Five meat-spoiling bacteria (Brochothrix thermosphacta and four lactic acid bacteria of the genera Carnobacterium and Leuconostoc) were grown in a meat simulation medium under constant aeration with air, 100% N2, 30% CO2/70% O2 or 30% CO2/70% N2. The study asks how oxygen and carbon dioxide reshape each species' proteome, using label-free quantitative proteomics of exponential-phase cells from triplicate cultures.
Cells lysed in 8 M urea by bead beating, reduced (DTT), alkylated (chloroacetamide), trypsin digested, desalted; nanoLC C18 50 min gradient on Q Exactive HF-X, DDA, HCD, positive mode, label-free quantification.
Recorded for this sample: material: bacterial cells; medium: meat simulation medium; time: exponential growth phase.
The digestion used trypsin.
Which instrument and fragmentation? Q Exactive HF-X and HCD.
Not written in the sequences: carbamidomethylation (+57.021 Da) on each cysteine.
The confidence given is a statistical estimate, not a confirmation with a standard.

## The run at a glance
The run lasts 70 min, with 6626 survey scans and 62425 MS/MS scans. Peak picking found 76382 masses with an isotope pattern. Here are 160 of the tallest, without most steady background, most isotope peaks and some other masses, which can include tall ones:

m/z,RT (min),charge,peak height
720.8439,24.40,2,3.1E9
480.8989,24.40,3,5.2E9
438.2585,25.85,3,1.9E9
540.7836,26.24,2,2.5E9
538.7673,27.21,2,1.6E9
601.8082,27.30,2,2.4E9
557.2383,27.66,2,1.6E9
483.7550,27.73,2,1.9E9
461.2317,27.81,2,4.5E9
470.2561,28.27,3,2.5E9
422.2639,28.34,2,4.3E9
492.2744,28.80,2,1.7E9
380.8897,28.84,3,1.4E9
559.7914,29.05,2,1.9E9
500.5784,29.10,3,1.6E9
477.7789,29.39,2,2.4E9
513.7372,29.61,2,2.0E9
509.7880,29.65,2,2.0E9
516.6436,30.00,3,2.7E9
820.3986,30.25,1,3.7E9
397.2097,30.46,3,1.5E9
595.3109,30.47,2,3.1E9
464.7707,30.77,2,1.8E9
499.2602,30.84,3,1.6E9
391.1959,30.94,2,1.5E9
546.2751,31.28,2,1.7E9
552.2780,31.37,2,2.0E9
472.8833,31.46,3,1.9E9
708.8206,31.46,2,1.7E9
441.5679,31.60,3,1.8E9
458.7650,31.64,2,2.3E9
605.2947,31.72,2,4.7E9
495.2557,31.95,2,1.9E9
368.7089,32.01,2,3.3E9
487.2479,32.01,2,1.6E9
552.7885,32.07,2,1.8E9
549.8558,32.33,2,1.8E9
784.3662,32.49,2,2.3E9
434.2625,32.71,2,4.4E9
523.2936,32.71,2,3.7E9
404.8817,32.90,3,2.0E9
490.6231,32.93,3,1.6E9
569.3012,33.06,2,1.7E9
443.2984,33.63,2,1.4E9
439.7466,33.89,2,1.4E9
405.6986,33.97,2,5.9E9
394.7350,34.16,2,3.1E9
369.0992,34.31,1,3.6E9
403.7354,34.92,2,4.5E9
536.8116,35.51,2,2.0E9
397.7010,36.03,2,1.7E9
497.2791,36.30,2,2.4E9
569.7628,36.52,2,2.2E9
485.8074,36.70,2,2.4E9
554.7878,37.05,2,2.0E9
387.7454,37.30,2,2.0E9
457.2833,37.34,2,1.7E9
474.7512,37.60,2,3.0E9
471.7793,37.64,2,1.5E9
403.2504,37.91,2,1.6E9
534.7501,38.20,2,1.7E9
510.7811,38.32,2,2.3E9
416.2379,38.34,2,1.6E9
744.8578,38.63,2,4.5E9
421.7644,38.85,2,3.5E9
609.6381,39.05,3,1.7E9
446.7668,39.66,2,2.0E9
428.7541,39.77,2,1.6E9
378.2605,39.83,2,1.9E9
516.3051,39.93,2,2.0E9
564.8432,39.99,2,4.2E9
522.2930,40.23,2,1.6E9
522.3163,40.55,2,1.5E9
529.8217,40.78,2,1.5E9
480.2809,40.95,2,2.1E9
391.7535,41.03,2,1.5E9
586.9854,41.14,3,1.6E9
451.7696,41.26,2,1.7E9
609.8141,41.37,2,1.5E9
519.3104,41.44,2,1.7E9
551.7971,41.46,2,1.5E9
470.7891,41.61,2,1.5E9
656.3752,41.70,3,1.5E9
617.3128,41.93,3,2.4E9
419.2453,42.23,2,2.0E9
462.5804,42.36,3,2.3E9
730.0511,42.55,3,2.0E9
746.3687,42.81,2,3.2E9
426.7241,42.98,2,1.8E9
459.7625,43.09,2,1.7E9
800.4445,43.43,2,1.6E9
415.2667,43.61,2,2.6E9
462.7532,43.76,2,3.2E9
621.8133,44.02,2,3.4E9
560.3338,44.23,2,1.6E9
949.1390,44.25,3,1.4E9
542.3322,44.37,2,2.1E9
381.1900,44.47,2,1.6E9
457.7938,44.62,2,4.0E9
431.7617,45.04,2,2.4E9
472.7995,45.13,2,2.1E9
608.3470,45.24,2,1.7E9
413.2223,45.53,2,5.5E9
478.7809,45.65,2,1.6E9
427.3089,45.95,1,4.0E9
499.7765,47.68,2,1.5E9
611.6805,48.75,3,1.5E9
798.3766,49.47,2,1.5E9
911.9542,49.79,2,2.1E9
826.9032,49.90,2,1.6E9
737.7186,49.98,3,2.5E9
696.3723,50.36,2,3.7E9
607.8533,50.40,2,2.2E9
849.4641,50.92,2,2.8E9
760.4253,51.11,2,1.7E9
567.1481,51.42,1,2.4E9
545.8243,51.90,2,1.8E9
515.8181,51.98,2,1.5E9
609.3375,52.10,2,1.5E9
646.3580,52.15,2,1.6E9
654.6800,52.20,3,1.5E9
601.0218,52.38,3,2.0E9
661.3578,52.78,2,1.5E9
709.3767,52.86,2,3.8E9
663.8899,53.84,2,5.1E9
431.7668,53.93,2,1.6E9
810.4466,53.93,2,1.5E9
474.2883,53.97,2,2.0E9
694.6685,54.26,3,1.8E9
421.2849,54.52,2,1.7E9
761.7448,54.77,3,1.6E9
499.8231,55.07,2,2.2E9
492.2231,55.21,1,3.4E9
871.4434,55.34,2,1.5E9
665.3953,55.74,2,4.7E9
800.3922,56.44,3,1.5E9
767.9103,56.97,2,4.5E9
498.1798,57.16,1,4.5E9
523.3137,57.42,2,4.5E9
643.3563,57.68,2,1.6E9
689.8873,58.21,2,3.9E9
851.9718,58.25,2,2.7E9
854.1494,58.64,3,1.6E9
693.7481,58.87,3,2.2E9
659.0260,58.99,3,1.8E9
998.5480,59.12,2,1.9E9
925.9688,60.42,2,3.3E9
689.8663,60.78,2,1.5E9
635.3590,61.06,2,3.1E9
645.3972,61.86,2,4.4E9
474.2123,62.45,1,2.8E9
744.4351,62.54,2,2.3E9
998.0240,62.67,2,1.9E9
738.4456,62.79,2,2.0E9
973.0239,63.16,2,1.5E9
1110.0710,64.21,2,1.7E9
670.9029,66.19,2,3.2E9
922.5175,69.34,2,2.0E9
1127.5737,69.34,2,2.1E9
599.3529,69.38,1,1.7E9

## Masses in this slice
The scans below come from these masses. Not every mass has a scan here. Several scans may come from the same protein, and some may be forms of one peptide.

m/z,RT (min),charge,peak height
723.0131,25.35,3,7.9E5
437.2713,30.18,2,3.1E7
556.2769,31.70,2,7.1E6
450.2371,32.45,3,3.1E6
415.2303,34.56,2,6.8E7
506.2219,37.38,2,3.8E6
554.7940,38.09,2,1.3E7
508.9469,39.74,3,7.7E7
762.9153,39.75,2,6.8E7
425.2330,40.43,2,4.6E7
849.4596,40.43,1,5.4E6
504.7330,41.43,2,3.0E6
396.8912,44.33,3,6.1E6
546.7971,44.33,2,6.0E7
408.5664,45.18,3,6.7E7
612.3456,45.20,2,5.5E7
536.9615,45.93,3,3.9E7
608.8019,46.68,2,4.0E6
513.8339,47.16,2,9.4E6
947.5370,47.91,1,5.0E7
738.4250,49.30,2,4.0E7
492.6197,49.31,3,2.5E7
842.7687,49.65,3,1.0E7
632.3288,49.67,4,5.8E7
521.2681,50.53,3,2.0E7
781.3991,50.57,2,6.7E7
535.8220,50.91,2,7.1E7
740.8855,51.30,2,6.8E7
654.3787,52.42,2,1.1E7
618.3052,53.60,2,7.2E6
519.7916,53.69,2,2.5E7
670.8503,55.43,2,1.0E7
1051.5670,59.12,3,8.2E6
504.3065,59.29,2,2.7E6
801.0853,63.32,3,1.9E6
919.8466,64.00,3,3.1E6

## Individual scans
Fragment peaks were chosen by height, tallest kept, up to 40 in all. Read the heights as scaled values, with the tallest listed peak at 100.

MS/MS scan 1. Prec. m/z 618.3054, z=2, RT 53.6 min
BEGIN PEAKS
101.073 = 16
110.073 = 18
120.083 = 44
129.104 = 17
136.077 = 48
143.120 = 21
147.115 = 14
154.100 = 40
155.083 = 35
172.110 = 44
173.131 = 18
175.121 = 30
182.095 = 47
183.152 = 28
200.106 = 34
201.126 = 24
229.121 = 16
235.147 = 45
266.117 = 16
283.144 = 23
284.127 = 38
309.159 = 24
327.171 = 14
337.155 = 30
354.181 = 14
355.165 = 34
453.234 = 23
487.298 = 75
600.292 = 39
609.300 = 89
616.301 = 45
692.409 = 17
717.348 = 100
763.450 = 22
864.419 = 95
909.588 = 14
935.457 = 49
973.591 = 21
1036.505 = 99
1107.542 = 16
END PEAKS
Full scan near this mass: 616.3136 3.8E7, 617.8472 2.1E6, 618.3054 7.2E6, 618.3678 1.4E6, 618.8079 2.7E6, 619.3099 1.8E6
Peak identities:
- 101.073: a1
- 120.083: immonium F
- 136.077: immonium Y
- 172.110: a2
- 175.121: y1
- 182.095: b2-H2O
- 200.106: b2
- 283.144: b3-H2O
- 284.127: b3-NH3
- 354.181: b4-H2O
- 355.165: b4-NH3
- 453.234: y3
- 609.300: precursor-H2O++
- 616.301: y4
- 717.348: y5
- 864.419: y6
- 935.457: y7
- 1036.505: y8
- 1107.542: y9
Best hit: QATAFTYFMR
How sure: 0.99
Alternatives: -
From: endopeptidase La (RAK27_16835, A0AAW9K6K3)

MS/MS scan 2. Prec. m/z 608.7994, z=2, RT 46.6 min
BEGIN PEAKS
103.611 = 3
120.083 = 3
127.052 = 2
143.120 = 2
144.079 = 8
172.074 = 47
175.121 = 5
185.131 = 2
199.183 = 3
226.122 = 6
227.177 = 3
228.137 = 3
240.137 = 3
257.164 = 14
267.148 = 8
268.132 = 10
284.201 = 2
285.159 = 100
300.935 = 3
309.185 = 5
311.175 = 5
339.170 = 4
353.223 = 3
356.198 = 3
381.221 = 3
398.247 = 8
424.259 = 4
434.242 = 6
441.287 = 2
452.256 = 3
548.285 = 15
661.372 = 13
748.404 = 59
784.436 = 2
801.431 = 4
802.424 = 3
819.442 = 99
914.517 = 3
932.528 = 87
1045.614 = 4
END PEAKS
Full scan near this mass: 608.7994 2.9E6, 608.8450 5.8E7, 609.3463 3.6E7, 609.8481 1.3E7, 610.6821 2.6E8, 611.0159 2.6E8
Peak identities:
- 120.083: immonium F
- 784.436: y6
Best hit: SSEEFIDYVK
How sure: 0.60
Alternatives: none of these (confidence 0.40)
From: endopeptidase La (RAK27_16835, A0AAW9K6K3), if the peptide is right

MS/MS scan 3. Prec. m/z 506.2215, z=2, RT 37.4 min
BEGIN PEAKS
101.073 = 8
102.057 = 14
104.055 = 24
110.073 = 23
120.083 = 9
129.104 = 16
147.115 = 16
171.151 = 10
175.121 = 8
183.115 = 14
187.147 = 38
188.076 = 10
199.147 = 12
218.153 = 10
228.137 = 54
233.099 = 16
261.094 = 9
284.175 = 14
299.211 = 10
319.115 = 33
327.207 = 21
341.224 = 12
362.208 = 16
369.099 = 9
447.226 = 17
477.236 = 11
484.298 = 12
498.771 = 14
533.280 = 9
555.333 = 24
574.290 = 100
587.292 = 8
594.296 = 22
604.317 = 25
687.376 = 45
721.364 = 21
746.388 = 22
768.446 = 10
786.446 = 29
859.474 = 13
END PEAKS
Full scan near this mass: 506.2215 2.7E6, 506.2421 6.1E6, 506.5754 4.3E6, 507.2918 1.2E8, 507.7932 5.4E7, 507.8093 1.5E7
Peak identities: no ion series assigned
Best hit: not identified

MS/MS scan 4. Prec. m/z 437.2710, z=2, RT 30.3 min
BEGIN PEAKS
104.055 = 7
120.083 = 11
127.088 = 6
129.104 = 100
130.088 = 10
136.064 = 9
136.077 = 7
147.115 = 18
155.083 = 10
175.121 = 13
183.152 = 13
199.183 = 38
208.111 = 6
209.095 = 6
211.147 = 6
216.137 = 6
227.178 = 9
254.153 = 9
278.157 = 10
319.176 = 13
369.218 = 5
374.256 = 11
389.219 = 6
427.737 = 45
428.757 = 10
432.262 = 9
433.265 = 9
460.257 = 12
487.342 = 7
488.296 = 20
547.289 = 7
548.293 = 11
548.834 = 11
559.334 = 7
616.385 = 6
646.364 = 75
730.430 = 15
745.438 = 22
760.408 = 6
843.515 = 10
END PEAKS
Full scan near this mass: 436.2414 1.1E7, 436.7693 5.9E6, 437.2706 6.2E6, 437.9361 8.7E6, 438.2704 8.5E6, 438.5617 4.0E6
Peak identities:
- 104.055: immonium M
- 129.104: y1-H2O
- 130.088: y1-NH3
- 147.115: y1
- 211.147: b2-NH3
- 278.157: y2
- 369.218: b4-NH3
- 428.757: precursor-NH3++
- 488.296: y4
- 559.334: y5
- 646.364: y6
- 745.438: y7
Best hit: KVSAPLMK
How sure: 0.99
Alternatives: -
From: endopeptidase La (RAK27_16835, A0AAW9K6K3)
Apparently also in the isolation window: SKGPVINEIAKR (3+), giving y1 175.121, b2 216.137, y3 374.256, y4 487.342, y5 616.385, y6 730.430, y7 843.515

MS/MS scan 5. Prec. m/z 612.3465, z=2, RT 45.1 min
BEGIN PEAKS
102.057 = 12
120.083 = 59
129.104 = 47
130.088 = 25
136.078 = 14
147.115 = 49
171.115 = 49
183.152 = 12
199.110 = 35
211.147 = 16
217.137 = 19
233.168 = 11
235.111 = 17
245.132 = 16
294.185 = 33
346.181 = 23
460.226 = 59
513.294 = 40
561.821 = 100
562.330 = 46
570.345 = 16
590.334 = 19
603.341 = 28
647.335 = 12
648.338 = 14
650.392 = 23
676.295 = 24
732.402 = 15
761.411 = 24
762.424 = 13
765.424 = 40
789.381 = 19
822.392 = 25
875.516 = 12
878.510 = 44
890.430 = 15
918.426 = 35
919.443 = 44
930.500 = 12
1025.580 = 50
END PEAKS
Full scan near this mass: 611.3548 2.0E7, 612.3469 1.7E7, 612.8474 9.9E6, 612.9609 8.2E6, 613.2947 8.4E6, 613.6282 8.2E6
Peak identities:
- 102.057: immonium E
- 120.083: immonium F
- 129.104: y1-H2O
- 130.088: y1-NH3
- 147.115: y1
- 171.115: a2
- 199.110: b2
- 217.137: internal PF-CO
- 245.132: internal PF
- 294.185: y2
- 346.181: b3
- 513.294: y8++
- 561.821: y9++
- 603.341: precursor-H2O++
- 650.392: y5
- 765.424: y6
- 878.510: y7
- 930.500: b8
- 1025.580: y8
Best hit: TPFLDKEVFK
How sure: 0.99
Alternatives: -
From: asparagine synthase (glutamine-hydrolyzing) (asnB, A0AAW9JPU1)

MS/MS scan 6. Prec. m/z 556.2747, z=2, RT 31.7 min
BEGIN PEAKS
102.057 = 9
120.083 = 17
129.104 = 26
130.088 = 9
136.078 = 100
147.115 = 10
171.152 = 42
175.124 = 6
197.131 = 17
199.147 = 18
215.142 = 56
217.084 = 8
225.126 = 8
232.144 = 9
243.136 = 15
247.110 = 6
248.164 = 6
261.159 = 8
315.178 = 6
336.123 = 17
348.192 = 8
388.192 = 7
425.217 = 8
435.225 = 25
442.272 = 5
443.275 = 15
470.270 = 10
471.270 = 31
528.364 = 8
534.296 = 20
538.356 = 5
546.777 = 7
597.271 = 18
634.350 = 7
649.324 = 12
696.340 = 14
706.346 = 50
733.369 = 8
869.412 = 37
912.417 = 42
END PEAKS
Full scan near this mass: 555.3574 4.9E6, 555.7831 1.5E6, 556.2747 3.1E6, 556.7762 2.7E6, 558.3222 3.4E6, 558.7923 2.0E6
Peak identities:
- 102.057: a1
- 129.104: y1-H2O
- 130.088: y1-NH3
- 136.078: immonium Y
- 147.115: y1
- 215.142: a2
- 225.126: b2-H2O
- 243.136: b2
- 261.159: y2
- 336.123: internal YGD
- 348.192: y3
- 388.192: b3-H2O
- 435.225: y4
- 534.296: y5
- 649.324: y6
- 706.346: y7
- 869.412: y8
Best hit: ELYGDVSSNK
How sure: 0.99
Alternatives: -
From: endopeptidase La (RAK27_16835, A0AAW9K6K3)

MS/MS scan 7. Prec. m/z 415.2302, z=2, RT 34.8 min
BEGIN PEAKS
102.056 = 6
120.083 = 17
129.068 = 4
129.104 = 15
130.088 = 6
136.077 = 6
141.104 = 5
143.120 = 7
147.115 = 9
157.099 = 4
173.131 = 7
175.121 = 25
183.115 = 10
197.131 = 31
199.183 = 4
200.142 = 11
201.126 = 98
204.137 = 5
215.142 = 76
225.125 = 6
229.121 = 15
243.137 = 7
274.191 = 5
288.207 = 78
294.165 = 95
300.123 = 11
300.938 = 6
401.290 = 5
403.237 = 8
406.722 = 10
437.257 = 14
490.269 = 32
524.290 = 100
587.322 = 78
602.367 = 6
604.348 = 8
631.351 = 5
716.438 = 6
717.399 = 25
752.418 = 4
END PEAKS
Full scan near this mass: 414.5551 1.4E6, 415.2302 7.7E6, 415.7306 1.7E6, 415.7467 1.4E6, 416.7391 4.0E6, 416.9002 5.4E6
Peak identities:
- 102.056: a1
- 175.121: y1
- 201.126: internal DI-CO
- 215.142: a2
- 225.125: b2-H2O
- 229.121: internal DI
- 243.137: b2
- 288.207: y2
- 294.165: y5++
- 300.123: internal PSD
- 403.237: y3
- 490.269: y4
- 587.322: y5
Best hit: ELPSDIR
How sure: 0.85
Alternatives: none of these (confidence 0.15)
From: asparagine synthase (glutamine-hydrolyzing) (asnB, A0AAW9JPU1)

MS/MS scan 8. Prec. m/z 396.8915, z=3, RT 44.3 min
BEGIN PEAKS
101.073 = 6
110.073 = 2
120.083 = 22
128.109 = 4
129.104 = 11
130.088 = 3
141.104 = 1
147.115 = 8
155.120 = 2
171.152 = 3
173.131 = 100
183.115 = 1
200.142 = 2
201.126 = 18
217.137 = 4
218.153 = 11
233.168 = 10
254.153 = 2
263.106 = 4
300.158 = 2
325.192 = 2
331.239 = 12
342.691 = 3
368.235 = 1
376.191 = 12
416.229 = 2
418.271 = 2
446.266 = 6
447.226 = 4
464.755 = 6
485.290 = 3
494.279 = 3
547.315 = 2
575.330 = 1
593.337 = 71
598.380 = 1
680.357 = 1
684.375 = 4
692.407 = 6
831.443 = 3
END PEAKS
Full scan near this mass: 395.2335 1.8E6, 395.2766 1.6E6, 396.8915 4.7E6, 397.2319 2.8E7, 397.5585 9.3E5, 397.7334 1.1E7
Peak identities:
- 110.073: immonium H
- 120.083: immonium F
- 129.104: y1-H2O
- 130.088: y1-NH3
- 147.115: y1
- 201.126: y4-NH3++
- 233.168: a2
- 300.158: internal EGL
- 342.691: y6++
- 416.229: y7++
- 418.271: y4
- 464.755: y8++
- 547.315: y5
- 684.375: y6
- 831.443: y7
Best hit: FLPFHEGLTK
How sure: 0.99
Alternatives: -
From: endopeptidase La (RAK27_16835, A0AAW9K6K3)
Apparently also in the isolation window: TVFDLAK (2+), giving y2 218.153, y3 331.239, y4 446.266, y5 593.337, y6 692.407

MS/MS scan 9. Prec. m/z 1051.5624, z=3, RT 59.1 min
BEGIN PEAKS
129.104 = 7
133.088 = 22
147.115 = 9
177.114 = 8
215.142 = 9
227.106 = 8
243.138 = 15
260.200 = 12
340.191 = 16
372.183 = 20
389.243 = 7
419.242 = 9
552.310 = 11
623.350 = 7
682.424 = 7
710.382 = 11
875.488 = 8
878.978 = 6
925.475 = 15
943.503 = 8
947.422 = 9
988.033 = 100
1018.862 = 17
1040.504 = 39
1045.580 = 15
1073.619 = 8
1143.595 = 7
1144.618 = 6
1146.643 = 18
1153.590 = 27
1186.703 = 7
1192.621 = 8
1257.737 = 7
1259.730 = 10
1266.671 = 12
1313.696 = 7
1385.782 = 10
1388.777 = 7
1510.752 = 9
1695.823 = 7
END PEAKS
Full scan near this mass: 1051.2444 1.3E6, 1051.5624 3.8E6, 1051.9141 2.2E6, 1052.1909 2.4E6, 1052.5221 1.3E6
Peak identities: no ion series assigned
Best hit: unknown

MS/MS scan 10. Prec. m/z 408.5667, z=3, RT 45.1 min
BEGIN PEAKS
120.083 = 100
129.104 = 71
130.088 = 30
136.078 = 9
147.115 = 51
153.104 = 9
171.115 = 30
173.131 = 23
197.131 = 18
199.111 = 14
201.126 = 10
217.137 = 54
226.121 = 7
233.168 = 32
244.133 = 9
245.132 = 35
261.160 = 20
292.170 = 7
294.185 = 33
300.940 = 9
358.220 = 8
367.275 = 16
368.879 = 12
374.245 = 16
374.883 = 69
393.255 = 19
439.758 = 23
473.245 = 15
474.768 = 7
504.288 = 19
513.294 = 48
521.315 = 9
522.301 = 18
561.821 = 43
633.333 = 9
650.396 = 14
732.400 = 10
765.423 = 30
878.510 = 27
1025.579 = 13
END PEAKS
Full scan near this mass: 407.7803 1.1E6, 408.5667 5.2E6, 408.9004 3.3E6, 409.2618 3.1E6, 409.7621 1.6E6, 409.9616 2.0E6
Same neutral mass as scan 5, in a different charge state and at about the same time. The peaks in common include scan 5's y1, y2, y5, y6, y7, y8, y8++ and y9++.
Peak identities:
- 120.083: immonium F
- 129.104: y1-H2O
- 130.088: y1-NH3
- 147.115: y1
- 171.115: a2
- 197.131: y3++
- 199.111: b2
- 217.137: internal PF-CO
- 244.133: internal DK
- 245.132: internal PF
- 294.185: y2
- 358.220: internal PFL
- 374.883: y9+++
- 393.255: y3
- 439.758: y7++
- 473.245: internal PFLD
- 504.288: y4-H2O
- 513.294: y8++
- 522.301: y4
- 561.821: y9++
- 650.396: y5
- 765.423: y6
- 878.510: y7
- 1025.579: y8
Best hit: TPFLDKEVFK
How sure: 0.99
Alternatives: -
From: asparagine synthase (glutamine-hydrolyzing) (asnB, A0AAW9JPU1)

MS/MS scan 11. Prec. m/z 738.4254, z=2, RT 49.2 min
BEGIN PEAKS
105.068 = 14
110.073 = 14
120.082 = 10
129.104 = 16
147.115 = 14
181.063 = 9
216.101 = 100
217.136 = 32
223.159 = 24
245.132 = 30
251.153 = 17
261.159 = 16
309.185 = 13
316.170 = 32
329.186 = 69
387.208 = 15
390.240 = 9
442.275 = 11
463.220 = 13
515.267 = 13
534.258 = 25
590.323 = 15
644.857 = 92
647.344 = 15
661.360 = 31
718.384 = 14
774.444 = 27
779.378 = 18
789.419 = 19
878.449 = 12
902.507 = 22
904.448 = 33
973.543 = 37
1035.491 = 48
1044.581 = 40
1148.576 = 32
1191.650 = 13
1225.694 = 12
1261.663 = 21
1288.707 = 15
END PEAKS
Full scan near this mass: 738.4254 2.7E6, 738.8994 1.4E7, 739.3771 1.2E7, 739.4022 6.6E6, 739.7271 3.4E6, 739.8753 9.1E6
Peak identities:
- 110.073: immonium H
- 129.104: y1-H2O
- 147.115: y1
- 223.159: a2
- 251.153: b2
- 261.159: y2
- 779.378: b7
- 1225.694: y11
Best hit: HIEDGNLPLLINK
How sure: 0.90
Alternatives: -
From: Helix-turn-helix domain-containing protein (BN424_mp0015, A0A1Z5AWW9)
Apparently also in the isolation window: SQLLMDAAIADNSK (2+), giving b2 216.101, b3 329.186, b4 442.275, y4 463.220, y5 534.258, y6 647.344, y7 718.384, y8 789.419, y9 904.448, y10 1035.491, y11 1148.576, y12 1261.663

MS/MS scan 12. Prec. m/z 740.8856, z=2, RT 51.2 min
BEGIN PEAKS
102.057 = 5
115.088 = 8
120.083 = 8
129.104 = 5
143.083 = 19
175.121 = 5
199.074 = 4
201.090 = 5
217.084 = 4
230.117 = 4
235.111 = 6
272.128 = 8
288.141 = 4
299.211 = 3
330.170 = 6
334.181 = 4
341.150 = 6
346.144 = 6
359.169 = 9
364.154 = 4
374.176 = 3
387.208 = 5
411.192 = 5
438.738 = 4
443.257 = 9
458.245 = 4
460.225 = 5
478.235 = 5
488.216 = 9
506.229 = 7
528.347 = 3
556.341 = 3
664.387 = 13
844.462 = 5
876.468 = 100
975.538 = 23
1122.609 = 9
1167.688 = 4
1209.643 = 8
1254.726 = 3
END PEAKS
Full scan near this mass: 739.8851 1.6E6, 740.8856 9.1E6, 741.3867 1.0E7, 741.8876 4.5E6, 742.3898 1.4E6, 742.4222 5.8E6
Peak identities:
- 102.057: immonium E
- 115.088: a2
- 120.083: immonium F
- 143.083: b2
- 175.121: y1
- 199.074: internal ES-H2O
- 201.090: internal AE
- 217.084: internal ES
- 235.111: internal SF
- 272.128: b3
- 334.181: internal SFV
- 341.150: b4-H2O
- 346.144: internal ESF-H2O
- 364.154: internal ESF
- 438.738: y7++
- 478.235: a5
- 488.216: b5-H2O
- 506.229: b5
- 664.387: y5
- 876.468: y7
- 975.538: y8
- 1122.609: y9
- 1209.643: y10
Best hit: AAESFVPDNVLYR
How sure: 0.99
Alternatives: -
From: asparagine synthase (glutamine-hydrolyzing) (asnB, A0AAW9JPU1)

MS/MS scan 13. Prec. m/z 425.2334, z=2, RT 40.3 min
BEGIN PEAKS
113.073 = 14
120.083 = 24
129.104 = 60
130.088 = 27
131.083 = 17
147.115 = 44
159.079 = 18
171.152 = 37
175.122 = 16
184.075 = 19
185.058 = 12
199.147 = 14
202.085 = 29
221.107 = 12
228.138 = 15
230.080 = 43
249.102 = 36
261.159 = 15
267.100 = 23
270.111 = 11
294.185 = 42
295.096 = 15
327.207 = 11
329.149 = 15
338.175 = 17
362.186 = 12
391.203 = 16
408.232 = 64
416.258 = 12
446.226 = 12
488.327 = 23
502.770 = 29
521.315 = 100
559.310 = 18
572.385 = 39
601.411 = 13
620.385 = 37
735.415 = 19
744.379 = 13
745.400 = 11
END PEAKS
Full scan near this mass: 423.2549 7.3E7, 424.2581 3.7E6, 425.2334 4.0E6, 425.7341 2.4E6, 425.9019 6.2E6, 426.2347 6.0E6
Peak identities:
- 120.083: immonium F
- 129.104: y1-H2O
- 130.088: y1-NH3
- 147.115: y1
- 202.085: a2
- 228.138: internal IN
- 230.080: b2
- 261.159: y4++
- 294.185: y2
- 327.207: internal VIN
- 329.149: b3
- 391.203: y3-NH3
- 408.232: y3
- 521.315: y4
- 620.385: y5
- 735.415: y6
Best hit: NDVINFK
How sure: 0.99
Alternatives: -
From: Helix-turn-helix domain-containing protein (BN424_mp0015, A0A1Z5AWW9)

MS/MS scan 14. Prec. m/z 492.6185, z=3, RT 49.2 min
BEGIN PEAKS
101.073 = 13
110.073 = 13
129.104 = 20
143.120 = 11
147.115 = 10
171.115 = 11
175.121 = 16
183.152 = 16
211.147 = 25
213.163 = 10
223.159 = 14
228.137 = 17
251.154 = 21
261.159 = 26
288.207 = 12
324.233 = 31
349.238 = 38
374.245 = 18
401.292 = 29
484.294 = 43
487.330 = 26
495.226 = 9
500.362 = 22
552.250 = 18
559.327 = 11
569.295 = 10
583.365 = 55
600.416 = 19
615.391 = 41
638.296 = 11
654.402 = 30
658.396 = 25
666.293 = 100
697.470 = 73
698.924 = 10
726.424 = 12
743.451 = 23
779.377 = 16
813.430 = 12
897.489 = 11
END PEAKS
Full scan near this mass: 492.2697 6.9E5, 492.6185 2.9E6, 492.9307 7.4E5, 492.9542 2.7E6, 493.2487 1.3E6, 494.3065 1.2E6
The same neutral mass as scan 11, in a different charge state and at about the same time. Shared peaks include scan 11's b2, b7, y1 and y2.
Peak identities:
- 110.073: immonium H
- 129.104: y1-H2O
- 147.115: y1
- 183.152: internal LP-CO
- 211.147: internal LP
- 223.159: a2
- 228.137: internal NL
- 251.154: b2
- 261.159: y2
- 324.233: internal LPL
- 349.238: y6++
- 374.245: y3
- 487.330: y4
- 495.226: b4
- 552.250: b5
- 600.416: y5
- 638.296: a6
- 666.293: b6
- 697.470: y6
- 779.377: b7
Best hit: HIEDGNLPLLINK
How sure: 0.99
Alternatives: -
From: Helix-turn-helix domain-containing protein (BN424_mp0015, A0A1Z5AWW9)

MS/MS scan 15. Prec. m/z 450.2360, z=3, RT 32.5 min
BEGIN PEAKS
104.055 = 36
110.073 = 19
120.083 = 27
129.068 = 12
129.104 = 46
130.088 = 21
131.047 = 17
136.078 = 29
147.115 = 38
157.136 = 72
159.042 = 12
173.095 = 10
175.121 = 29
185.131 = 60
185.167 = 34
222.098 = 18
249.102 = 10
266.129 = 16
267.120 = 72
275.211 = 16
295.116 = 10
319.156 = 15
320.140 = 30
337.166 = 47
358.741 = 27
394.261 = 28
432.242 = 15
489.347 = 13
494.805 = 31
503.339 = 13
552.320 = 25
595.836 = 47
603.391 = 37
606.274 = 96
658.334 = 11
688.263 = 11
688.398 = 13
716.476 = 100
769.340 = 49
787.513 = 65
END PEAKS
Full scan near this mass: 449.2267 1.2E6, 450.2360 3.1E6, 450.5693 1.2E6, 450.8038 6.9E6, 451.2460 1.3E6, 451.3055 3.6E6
Peak identities: no ion series assigned
Best hit: no reliable match

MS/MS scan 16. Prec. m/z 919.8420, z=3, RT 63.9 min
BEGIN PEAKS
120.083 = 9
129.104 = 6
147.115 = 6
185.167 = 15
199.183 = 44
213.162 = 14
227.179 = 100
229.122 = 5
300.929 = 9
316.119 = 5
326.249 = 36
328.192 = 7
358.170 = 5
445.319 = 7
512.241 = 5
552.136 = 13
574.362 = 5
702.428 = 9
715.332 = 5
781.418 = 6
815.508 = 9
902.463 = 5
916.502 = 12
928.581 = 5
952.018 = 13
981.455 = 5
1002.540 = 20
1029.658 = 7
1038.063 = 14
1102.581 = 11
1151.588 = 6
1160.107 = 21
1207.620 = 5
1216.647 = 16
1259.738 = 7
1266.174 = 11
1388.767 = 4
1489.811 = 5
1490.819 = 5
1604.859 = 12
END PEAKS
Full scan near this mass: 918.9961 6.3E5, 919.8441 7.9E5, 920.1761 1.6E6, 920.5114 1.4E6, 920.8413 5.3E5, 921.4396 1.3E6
Peak identities:
- 129.104: y1-H2O
- 147.115: y1
- 185.167: internal LV-CO
- 199.183: a2
- 213.162: internal LV
- 227.179: b2
- 229.122: internal LD
- 316.119: internal DEA
- 326.249: b3
- 328.192: internal VLD
- 445.319: y4
- 574.362: y5
- 702.428: y6
- 815.508: y7
- 916.502: y16++
- 952.018: y17++
- 1002.540: y18++
- 1038.063: y19++
- 1102.581: y20++
- 1151.588: y21-NH3++
- 1160.107: y21++
- 1207.620: y22-H2O++
- 1216.647: y22++
- 1259.738: y11
- 1266.174: y23++
- 1388.767: y12
- 1604.859: y14
Best hit: ILVLDEATANIDTETETLIQEGLKK
How sure: 0.99
Alternatives: -
From: ABC transporter ATP-binding protein (RAK27_05745, A0AAW9K797)

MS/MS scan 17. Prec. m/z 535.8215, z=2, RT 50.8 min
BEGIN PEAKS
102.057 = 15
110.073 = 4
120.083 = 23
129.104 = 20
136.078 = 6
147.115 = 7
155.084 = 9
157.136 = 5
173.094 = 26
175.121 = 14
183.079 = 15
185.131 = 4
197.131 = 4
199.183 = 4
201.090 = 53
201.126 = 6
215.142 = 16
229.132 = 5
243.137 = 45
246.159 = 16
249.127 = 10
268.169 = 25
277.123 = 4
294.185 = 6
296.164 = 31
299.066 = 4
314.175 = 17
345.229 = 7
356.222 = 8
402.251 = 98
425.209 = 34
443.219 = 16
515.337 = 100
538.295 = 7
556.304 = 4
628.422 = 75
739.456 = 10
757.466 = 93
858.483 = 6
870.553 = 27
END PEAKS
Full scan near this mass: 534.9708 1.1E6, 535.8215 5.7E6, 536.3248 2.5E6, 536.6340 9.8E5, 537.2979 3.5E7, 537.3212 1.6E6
Peak identities:
- 102.057: a1
- 157.136: internal AI-CO
- 173.094: a2
- 175.121: y1
- 183.079: b2-H2O
- 185.131: internal AI
- 201.090: b2
- 215.142: internal IE-CO
- 229.132: y2-NH3
- 243.137: internal IE
- 246.159: y2
- 296.164: b3-H2O
- 314.175: b3
- 345.229: y3
- 356.222: internal IEI
- 402.251: y4
- 425.209: b4-H2O
- 443.219: b4
- 515.337: y5
- 538.295: b5-H2O
- 556.304: b5
- 628.422: y6
- 739.456: y7-H2O
- 757.466: y7
- 870.553: y8
Best hit: EAIEILGVAR
How sure: 0.99
Alternatives: -
From: Helix-turn-helix domain-containing protein (BN424_mp0015, A0A1Z5AWW9)

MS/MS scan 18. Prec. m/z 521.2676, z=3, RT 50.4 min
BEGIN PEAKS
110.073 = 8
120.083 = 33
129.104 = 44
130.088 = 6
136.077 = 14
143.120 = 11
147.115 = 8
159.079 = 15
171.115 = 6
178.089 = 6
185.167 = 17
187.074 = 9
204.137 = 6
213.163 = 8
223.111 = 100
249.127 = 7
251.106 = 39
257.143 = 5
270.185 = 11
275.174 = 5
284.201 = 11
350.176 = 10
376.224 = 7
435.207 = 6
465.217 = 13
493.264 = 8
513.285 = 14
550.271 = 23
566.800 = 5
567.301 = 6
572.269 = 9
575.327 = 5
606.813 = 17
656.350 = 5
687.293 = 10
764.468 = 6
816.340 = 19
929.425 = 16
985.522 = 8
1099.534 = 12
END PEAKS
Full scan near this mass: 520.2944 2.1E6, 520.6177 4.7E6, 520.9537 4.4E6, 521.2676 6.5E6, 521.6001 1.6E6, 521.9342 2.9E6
Peak identities:
- 110.073: immonium H
- 129.104: y1-H2O
- 130.088: y1-NH3
- 136.077: immonium Y
- 143.120: internal LG-CO
- 147.115: y1
- 171.115: internal LG
- 185.167: internal VL-CO
- 204.137: y2
- 213.163: internal VL
- 223.111: a2
- 251.106: b2
- 270.185: internal VLG
- 275.174: y3
- 284.201: internal LGL
- 350.176: b3
- 435.207: y4
- 465.217: y8++
- 550.271: y10++
- 572.269: y5
- 606.813: y11++
- 656.350: y12++
- 687.293: y6
- 816.340: y7
- 929.425: y8
- 1099.534: y10
Best hit: SYVLGLLEDHCAGK
How sure: 0.99
Alternatives: -
From: asparagine synthase (glutamine-hydrolyzing) (asnB, A0AAW9JPU1)

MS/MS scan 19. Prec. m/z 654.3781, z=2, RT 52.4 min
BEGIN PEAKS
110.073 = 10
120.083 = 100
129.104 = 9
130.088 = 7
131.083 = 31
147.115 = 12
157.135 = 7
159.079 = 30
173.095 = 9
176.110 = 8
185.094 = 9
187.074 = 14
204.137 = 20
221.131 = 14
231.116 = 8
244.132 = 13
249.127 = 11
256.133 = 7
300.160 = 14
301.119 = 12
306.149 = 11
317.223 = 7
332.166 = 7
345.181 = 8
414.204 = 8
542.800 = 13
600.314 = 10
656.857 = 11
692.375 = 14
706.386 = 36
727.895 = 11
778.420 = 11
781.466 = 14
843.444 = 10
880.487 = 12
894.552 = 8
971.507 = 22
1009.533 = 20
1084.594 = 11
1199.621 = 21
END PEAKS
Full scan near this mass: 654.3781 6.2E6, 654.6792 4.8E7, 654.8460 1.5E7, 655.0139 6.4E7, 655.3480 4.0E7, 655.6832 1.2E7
Peak identities:
- 110.073: immonium H
- 129.104: y1-H2O
- 130.088: y1-NH3
- 147.115: y1
- 159.079: a2
- 187.074: b2
- 204.137: y2
- 301.119: b3
- 414.204: b4
- 781.466: y7
- 894.552: y8
Best hit: DANLILVLDHGK
How sure: 0.99
Alternatives: -
From: ABC transporter ATP-binding protein (RAK27_05745, A0AAW9K797)
Apparently also in the isolation window: SAFTTAAIDLGAHPEYLGK (3+), giving b3 306.149, y3 317.223, y6 706.386, y7 843.444, y9 971.507, y10 1084.594, y11 1199.621

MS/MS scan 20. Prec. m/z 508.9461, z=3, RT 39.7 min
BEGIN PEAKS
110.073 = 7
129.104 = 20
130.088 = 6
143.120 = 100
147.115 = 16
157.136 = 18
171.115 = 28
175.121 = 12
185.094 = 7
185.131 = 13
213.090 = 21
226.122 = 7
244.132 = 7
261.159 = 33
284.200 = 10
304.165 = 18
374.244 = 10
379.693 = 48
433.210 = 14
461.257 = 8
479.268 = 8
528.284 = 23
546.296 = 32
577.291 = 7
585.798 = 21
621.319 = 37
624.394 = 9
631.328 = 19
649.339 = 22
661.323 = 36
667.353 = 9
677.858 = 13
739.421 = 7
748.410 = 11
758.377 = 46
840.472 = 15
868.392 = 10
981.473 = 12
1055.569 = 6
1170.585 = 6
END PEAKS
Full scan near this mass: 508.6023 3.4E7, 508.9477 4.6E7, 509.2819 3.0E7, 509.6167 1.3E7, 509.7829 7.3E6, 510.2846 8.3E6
Peak identities:
- 110.073: immonium H
- 129.104: y1-H2O
- 130.088: y1-NH3
- 143.120: a2
- 147.115: y1
- 157.136: internal IA-CO
- 171.115: b2
- 185.131: internal IA
- 244.132: y2-NH3
- 261.159: y2
- 284.200: b3
- 374.244: y3
- 528.284: y9++
- 577.291: y10-NH3++
- 585.798: y10++
- 621.319: y11++
- 624.394: y5
- 667.353: b7-H2O
- 677.858: y12++
- 739.421: y6
- 840.472: y7
- 1055.569: y9
- 1170.585: y10
Best hit: GIIADSQTDHLINK
How sure: 0.99
Alternatives: -
From: asparagine synthase (glutamine-hydrolyzing) (asnB, A0AAW9JPU1)
Apparently also in the isolation window: ELVHSTVPDIEER (3+), giving y1 175.121, y2 304.165, y3 433.210, b4 479.268, y4 546.296, y5 661.323, y6 758.377

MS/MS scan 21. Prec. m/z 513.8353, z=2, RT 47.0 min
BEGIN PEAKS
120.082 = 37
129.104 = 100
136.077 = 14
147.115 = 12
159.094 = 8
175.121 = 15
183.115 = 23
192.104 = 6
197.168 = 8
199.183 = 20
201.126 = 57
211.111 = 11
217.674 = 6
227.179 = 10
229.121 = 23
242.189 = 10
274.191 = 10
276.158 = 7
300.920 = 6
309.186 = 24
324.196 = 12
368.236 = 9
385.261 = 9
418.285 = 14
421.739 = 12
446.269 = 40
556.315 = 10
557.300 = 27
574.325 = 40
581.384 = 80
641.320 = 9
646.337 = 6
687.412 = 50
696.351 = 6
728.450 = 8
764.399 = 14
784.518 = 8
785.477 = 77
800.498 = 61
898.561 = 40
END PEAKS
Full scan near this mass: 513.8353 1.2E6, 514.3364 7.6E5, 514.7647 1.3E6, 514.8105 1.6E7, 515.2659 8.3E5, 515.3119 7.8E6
Peak identities:
- 120.082: immonium F
- 175.121: y1
- 242.189: b2
- 368.236: y3-NH3
- 385.261: y3
- 581.384: y5
- 728.450: y6
- 785.477: y7
- 898.561: y8
Best hit: KLGFPVPIR
How sure: 0.99
Alternatives: -
From: asparagine synthase (glutamine-hydrolyzing) (asnB, A0AAW9JPU1)
Apparently also in the isolation window: EVLLQGLEK (2+), giving y1 147.115, b2 229.121, y2 276.158, y4 446.269, y5 574.325, y6 687.412, y7 800.498

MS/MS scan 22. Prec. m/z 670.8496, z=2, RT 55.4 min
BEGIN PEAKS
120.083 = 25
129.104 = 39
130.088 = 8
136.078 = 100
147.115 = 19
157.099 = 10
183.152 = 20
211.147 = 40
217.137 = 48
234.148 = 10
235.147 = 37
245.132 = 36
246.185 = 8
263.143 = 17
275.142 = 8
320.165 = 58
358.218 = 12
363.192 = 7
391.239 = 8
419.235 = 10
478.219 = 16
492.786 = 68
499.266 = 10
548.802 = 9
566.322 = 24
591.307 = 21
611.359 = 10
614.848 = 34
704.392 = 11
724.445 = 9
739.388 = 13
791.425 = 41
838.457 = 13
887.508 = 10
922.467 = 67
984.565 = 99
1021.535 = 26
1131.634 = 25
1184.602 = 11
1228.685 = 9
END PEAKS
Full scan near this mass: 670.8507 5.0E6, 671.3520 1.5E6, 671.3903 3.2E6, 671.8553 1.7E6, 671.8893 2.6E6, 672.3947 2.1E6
Peak identities:
- 129.104: a2
- 130.088: y1-NH3
- 136.078: immonium Y
- 147.115: y1
- 157.099: b2
- 234.148: y2
- 235.147: internal VY-CO
- 263.143: internal VY
- 320.165: b3
- 363.192: y3
- 391.239: a4
- 419.235: b4
- 478.219: y4
- 591.307: y5
- 704.392: y6
- 791.425: y7
- 922.467: y8
- 1021.535: y9
- 1184.602: y10
Best hit: GVYVMSILDESK
How sure: 0.99
Alternatives: -
From: endopeptidase La (RAK27_16835, A0AAW9K6K3)

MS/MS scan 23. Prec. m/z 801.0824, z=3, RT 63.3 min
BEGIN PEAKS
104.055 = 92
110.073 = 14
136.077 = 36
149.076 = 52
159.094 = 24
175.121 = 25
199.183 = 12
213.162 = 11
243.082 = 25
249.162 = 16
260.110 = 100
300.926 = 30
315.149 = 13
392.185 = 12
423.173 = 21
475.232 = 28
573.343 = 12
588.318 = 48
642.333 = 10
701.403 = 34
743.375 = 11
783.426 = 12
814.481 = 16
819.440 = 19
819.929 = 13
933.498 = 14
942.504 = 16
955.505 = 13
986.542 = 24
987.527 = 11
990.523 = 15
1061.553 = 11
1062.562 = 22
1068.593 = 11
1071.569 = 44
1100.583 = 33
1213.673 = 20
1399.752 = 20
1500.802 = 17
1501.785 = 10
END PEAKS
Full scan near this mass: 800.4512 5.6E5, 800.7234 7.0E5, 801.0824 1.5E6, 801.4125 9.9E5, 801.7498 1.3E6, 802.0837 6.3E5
Peak identities:
- 104.055: immonium M
- 110.073: immonium H
- 136.077: immonium Y
- 159.094: immonium W
- 175.121: y1
- 243.082: b2-NH3
- 260.110: b2
- 392.185: internal YID
- 423.173: b3
- 475.232: y4
- 588.318: y5
- 701.403: y6
- 814.481: y7
- 819.440: y14++
- 933.498: y16++
- 986.542: y9
- 1062.562: y18-H2O++
- 1071.569: y18++
- 1100.583: y10
- 1213.673: y11
- 1399.752: y12
- 1500.802: y13
Best hit: MQYIDIHTWLNGDLLLNADR
How sure: 0.99
Alternatives: -
From: asparagine synthase (glutamine-hydrolyzing) (asnB, A0AAW9JPU1)

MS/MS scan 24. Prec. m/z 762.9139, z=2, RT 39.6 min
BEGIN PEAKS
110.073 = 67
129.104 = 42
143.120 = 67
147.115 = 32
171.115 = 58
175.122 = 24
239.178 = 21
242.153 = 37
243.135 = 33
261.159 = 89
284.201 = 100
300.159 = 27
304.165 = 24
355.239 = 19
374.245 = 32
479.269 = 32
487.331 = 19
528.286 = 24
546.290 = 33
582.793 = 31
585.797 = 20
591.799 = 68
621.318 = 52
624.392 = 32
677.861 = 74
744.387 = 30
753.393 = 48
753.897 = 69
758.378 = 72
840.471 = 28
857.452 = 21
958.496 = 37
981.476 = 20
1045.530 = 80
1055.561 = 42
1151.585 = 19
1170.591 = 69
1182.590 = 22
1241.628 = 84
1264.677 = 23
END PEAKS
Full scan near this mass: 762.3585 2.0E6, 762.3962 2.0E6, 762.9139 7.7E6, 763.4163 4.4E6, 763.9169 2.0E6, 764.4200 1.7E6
Same neutral mass as scan 20, at another charge and at about the same time. The peaks in common include that scan's y5, y7, y9, y9++, y10, y10++, y11++ and y12++.
Peak identities:
- 110.073: immonium H
- 129.104: y1-H2O
- 143.120: a2
- 147.115: y1
- 171.115: b2
- 261.159: y2
- 284.201: b3
- 300.159: internal IAD
- 355.239: b4
- 374.245: y3
- 479.269: internal DHLI
- 487.331: y4
- 528.286: y9++
- 585.797: y10++
- 621.318: y11++
- 624.392: y5
- 677.861: y12++
- 840.471: y7
- 1055.561: y9
- 1151.585: b11
- 1170.591: y10
- 1241.628: y11
- 1264.677: b12
Best hit: GIIADSQTDHLINK
How sure: 0.99
Alternatives: -
From: asparagine synthase (glutamine-hydrolyzing) (asnB, A0AAW9JPU1)

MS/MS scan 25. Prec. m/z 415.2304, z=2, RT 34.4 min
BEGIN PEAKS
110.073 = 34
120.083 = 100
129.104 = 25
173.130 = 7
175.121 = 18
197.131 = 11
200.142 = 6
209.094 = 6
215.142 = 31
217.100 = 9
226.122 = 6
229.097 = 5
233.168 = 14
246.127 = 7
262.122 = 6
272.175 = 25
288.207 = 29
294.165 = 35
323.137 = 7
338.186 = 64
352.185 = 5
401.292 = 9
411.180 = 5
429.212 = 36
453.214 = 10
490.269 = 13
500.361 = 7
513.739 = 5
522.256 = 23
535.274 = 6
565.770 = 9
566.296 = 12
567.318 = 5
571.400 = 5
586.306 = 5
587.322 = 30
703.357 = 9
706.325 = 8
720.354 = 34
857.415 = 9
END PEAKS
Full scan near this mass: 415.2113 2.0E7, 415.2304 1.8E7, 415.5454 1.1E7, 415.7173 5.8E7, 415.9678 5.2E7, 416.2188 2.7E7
The same precursor as scan 7 and at about the same time. Shared peaks include that scan's y1, y2, y4, y5 and y5++.
Peak identities:
- 175.121: y1
- 215.142: a2
- 288.207: y2
- 294.165: y5++
- 490.269: y4
- 587.322: y5
Best hit: ELPSDIR
How sure: 0.65
Alternatives: none of these (confidence 0.35)
From: asparagine synthase (glutamine-hydrolyzing) (asnB, A0AAW9JPU1), if the peptide is right
Apparently also in the isolation window: SGNAVILR (2+), giving y3 401.292, b5 429.212, y4 500.361, y5 571.400

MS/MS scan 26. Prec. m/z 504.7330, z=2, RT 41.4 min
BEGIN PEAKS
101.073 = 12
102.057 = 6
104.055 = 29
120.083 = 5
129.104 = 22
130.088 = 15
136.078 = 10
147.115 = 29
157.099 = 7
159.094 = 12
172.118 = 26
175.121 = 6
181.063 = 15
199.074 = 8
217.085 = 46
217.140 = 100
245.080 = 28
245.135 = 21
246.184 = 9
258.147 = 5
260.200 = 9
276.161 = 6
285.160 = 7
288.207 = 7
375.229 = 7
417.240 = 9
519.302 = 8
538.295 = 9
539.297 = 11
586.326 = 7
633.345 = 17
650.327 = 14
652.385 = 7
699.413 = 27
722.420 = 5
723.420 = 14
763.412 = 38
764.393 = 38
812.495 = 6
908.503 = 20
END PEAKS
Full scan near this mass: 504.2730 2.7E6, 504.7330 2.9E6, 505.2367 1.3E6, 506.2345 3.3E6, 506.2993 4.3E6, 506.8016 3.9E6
Peak identities:
- 102.057: immonium E
- 104.055: immonium M
- 129.104: y1-H2O
- 130.088: y1-NH3
- 147.115: y1
- 159.094: immonium W
- 217.085: a2
- 245.080: b2
- 246.184: y2
- 519.302: y4
- 633.345: y5
- 764.393: y6
Best hit: DEMNSWVK
How sure: 0.99
Alternatives: -
From: asparagine synthase (glutamine-hydrolyzing) (asnB, A0AAW9JPU1)

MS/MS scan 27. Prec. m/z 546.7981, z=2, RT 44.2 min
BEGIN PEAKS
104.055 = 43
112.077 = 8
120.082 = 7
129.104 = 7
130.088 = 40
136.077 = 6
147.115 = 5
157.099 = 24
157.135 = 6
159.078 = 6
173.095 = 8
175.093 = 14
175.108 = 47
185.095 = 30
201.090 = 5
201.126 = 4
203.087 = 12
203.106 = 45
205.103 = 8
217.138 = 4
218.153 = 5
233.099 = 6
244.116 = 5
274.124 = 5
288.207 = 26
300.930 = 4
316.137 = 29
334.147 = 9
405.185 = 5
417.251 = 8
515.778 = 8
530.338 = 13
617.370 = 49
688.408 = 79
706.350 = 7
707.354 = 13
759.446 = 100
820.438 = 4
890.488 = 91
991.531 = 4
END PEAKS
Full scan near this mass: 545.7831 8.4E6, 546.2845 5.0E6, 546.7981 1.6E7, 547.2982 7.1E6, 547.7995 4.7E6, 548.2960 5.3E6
Peak identities:
- 104.055: immonium M
- 159.078: internal AS
- 175.093: internal MA-CO
- 175.108: a2
- 185.095: b2-H2O
- 201.126: internal SL
- 203.087: internal MA
- 203.106: b2
- 205.103: internal TM-CO
- 233.099: internal TM
- 274.124: internal MAA
- 288.207: y2
- 316.137: b3-H2O
- 334.147: b3
- 405.185: b4
- 417.251: y3
- 530.338: y4
- 617.370: y5
- 688.408: y6
- 759.446: y7
- 890.488: y8
- 991.531: y9
Best hit: TTMAASLELR
How sure: 0.99
Alternatives: -
From: asparagine synthase (glutamine-hydrolyzing) (asnB, A0AAW9JPU1)

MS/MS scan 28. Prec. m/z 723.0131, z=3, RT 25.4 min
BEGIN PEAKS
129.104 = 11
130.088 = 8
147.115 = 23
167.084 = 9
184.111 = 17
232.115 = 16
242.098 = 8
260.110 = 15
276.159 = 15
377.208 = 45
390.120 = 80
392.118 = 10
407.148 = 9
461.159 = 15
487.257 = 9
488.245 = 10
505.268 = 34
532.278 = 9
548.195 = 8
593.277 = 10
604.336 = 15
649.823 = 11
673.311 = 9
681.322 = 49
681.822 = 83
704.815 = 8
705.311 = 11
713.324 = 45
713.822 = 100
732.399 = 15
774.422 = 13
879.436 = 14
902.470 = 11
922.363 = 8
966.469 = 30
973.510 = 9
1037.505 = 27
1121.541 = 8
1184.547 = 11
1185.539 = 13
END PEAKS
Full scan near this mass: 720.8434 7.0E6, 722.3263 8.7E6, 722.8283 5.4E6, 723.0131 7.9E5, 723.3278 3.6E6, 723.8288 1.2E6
Peak identities: no ion series assigned
Best hit: no peptide assigned

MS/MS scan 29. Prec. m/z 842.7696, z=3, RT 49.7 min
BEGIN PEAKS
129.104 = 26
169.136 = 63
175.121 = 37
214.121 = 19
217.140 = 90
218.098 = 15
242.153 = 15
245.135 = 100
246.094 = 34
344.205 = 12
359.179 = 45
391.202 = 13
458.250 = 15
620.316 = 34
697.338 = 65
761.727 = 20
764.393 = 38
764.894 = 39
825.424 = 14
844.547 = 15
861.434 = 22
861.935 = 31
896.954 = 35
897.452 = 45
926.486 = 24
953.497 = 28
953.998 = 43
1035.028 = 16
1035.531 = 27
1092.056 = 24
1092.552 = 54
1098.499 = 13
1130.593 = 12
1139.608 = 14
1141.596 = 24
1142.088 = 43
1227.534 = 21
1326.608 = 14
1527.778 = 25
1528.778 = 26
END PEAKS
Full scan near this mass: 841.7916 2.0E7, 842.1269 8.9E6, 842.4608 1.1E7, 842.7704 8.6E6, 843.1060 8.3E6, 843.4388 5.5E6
Peak identities:
- 175.121: y1
- 214.121: internal VN
- 217.140: a2
- 242.153: internal LAG
- 245.135: b2
- 344.205: b3
- 391.202: internal NYL
- 458.250: b4
- 697.338: y5
- 764.393: y12++
- 764.894: y12++ M+1
- 861.434: y14++
- 861.935: y14++ M+1
- 896.954: y15++
- 897.452: y15++ M+1
- 926.486: y7
- 953.497: y16++
- 953.998: y16++ M+1
- 1035.028: y17++
- 1035.531: y17++ M+1
- 1092.056: y18++
- 1092.552: y18++ M+1
- 1139.608: y9
- 1141.596: y19++
- 1142.088: y19++ M+1
- 1527.778: y12
- 1528.778: y12 M+1
Best hit: LMVNYLAGHPYQNVTKPFYDR
How sure: 0.99
Alternatives: -
From: asparagine synthase (glutamine-hydrolyzing) (asnB, A0AAW9JPU1)

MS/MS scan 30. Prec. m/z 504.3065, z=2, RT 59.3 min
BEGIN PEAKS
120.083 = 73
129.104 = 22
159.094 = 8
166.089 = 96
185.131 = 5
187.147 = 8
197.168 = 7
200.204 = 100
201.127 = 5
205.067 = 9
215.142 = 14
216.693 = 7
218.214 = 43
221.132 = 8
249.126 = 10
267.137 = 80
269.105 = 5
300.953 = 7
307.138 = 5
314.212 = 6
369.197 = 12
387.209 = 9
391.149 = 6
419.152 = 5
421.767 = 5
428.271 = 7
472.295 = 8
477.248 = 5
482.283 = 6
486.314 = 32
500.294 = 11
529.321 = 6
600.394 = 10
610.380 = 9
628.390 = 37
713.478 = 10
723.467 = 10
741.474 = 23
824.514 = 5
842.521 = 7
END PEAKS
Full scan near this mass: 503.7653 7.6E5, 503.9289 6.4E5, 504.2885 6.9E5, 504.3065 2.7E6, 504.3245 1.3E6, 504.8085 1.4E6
Peak identities:
- 120.083: immonium F
- 159.094: immonium W
- 166.089: y1
- 187.147: internal IT-CO
- 201.127: internal TV
- 215.142: internal IT
- 249.126: y2-H2O
- 267.137: y2
- 314.212: internal TVI
- 369.197: internal WTV-H2O
- 387.209: internal WTV
- 421.767: b7++
- 428.271: b3
- 500.294: internal IWTV
- 529.321: b4
- 600.394: a5
- 610.380: b5-H2O
- 628.390: b5
- 713.478: a6
- 723.467: b6-H2O
- 741.474: b6
- 824.514: b7-H2O
- 842.521: b7
Best hit: KIWTVITF
How sure: 0.50
Alternatives: KIWTVLTF (confidence 0.50)
Leucine and isoleucine cannot be told apart here.
From: asparagine synthase (glutamine-hydrolyzing) (asnB, A0AAW9JPU1)

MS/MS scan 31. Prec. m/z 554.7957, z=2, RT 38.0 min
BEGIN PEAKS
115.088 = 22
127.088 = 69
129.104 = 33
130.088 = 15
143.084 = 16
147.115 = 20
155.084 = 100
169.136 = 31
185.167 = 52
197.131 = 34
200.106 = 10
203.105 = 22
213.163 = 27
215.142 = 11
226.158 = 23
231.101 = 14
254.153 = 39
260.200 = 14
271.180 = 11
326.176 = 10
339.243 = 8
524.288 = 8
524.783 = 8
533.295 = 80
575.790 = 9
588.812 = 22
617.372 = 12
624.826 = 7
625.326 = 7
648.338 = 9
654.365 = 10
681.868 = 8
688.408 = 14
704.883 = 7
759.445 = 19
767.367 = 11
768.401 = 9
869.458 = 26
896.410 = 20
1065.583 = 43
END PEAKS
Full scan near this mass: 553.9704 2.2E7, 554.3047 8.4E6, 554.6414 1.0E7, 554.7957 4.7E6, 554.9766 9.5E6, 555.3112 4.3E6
Compared with scan 27, the neutral mass is about 16.00 Da heavier. The peaks in common include scan 27's b2, y5, y6 and y7.
Peak identities:
- 203.105: b2
- 271.180: y2-NH3
- 617.372: y5
- 688.408: y6
- 759.445: y7
Best hit: TTM(+15.99)AASLELR
How sure: 0.90
Alternatives: -
From: asparagine synthase (glutamine-hydrolyzing) (asnB, A0AAW9JPU1)

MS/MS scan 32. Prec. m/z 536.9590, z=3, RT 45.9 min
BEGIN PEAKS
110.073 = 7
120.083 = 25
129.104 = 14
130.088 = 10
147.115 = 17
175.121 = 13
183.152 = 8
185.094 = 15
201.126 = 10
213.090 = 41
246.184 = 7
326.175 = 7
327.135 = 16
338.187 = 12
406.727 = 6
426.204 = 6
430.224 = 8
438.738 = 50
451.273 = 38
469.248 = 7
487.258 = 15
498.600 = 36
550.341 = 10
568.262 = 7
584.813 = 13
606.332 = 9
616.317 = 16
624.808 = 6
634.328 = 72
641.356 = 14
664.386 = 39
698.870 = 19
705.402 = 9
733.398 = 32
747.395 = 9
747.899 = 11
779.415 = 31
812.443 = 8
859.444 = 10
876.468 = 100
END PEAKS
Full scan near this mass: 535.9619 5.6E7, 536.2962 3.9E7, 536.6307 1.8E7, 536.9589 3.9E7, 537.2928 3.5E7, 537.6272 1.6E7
Against scan 12, the neutral mass is about 128.10 Da heavier. Recurring here: that scan's y1, y5, y7 and y7++. Shifted by that mass: that scan's b5 to 634.328 (b6 here).
Peak identities:
- 120.083: immonium F
- 175.121: y1
- 185.094: internal PD-CO
- 213.090: internal PD
- 327.135: internal PDN
- 338.187: y2
- 406.727: b8-H2O++
- 426.204: internal VPDN
- 430.224: y7-NH3++
- 438.738: y7++
- 451.273: y3
- 469.248: b5-H2O
- 487.258: b5
- 550.341: y4
- 606.332: a6
- 616.317: b6-H2O
- 634.328: b6
- 664.386: y5
- 705.402: a7
- 733.398: b7
- 779.415: y6
- 812.443: b8-H2O
- 859.444: y7-NH3
- 876.468: y7
Best hit: KAAESFVPDNVLYR
How sure: 0.99
Alternatives: -
From: asparagine synthase (glutamine-hydrolyzing) (asnB, A0AAW9JPU1)

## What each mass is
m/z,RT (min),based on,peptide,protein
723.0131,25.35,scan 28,unassigned,-
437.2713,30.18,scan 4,KVSAPLMK,endopeptidase La (A0AAW9K6K3)
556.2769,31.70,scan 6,ELYGDVSSNK,endopeptidase La (A0AAW9K6K3)
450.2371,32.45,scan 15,unassigned,-
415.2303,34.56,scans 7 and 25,ELPSDIR,asnB
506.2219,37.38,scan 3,unassigned,-
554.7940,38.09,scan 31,TTM(+15.99)AASLELR,asnB
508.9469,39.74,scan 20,GIIADSQTDHLINK,asnB
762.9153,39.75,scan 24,GIIADSQTDHLINK,asnB
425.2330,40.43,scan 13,NDVINFK,Helix-turn-helix domain-containing protein (A0A1Z5AWW9)
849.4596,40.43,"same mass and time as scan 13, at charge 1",NDVINFK,Helix-turn-helix domain-containing protein (A0A1Z5AWW9)
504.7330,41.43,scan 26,DEMNSWVK,asnB
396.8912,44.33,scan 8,FLPFHEGLTK,endopeptidase La (A0AAW9K6K3)
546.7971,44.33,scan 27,TTMAASLELR,asnB
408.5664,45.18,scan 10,TPFLDKEVFK,asnB
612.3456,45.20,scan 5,TPFLDKEVFK,asnB
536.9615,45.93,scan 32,KAAESFVPDNVLYR,asnB
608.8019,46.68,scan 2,SSEEFIDYVK (uncertain),"endopeptidase La (A0AAW9K6K3), if the peptide is right"
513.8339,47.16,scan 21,KLGFPVPIR,asnB
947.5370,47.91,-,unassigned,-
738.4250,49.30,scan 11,HIEDGNLPLLINK,Helix-turn-helix domain-containing protein (A0A1Z5AWW9)
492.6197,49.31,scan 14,HIEDGNLPLLINK,Helix-turn-helix domain-containing protein (A0A1Z5AWW9)
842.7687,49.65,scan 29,LMVNYLAGHPYQNVTKPFYDR,asnB
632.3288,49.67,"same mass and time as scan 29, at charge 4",LMVNYLAGHPYQNVTKPFYDR,asnB
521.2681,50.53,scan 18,SYVLGLLEDHCAGK,asnB
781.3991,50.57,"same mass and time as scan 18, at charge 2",SYVLGLLEDHCAGK,asnB
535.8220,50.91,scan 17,EAIEILGVAR,Helix-turn-helix domain-containing protein (A0A1Z5AWW9)
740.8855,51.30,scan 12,AAESFVPDNVLYR,asnB
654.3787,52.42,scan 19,DANLILVLDHGK,ABC transporter ATP-binding protein (A0AAW9K797)
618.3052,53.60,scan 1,QATAFTYFMR,endopeptidase La (A0AAW9K6K3)
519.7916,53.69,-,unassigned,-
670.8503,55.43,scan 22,GVYVMSILDESK,endopeptidase La (A0AAW9K6K3)
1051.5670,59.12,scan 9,unassigned,-
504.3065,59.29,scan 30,KIWTVITF (I or L uncertain),asnB
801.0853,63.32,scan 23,MQYIDIHTWLNGDLLLNADR,asnB
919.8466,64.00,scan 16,ILVLDEATANIDTETETLIQEGLKK,ABC transporter ATP-binding protein (A0AAW9K797)

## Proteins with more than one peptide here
- Scans 1, 4, 6, 8 and 22: 5 peptides of endopeptidase La (RAK27_16835, A0AAW9K6K3). These scans cover residues 66-85, 87-96, 131-142 and 192-199 of its 345 residues. Scan 2 may belong here too.
- Scans 5, 7, 10, 12, 18, 20, 21, 23, 24, 26, 27, 29, 30, 31 and 32: 12 peptides of asparagine synthase (glutamine-hydrolyzing) (asnB, A0AAW9JPU1). These scans cover residues 439-459, 469-508, 512-518, 530-543, 545-553, 558-593 and 599-606 of its 631 residues. Scan 25 may belong here too.
- Scans 11, 13, 14 and 17: 3 peptides of Helix-turn-helix domain-containing protein (BN424_mp0015, A0A1Z5AWW9). These scans cover residues 35-44, 50-62 and 71-77 of its 93 residues.
- Scans 16 and 19: 2 peptides of ABC transporter ATP-binding protein (RAK27_05745, A0AAW9K797). These scans cover residues 511-535 and 554-565 of its 596 residues.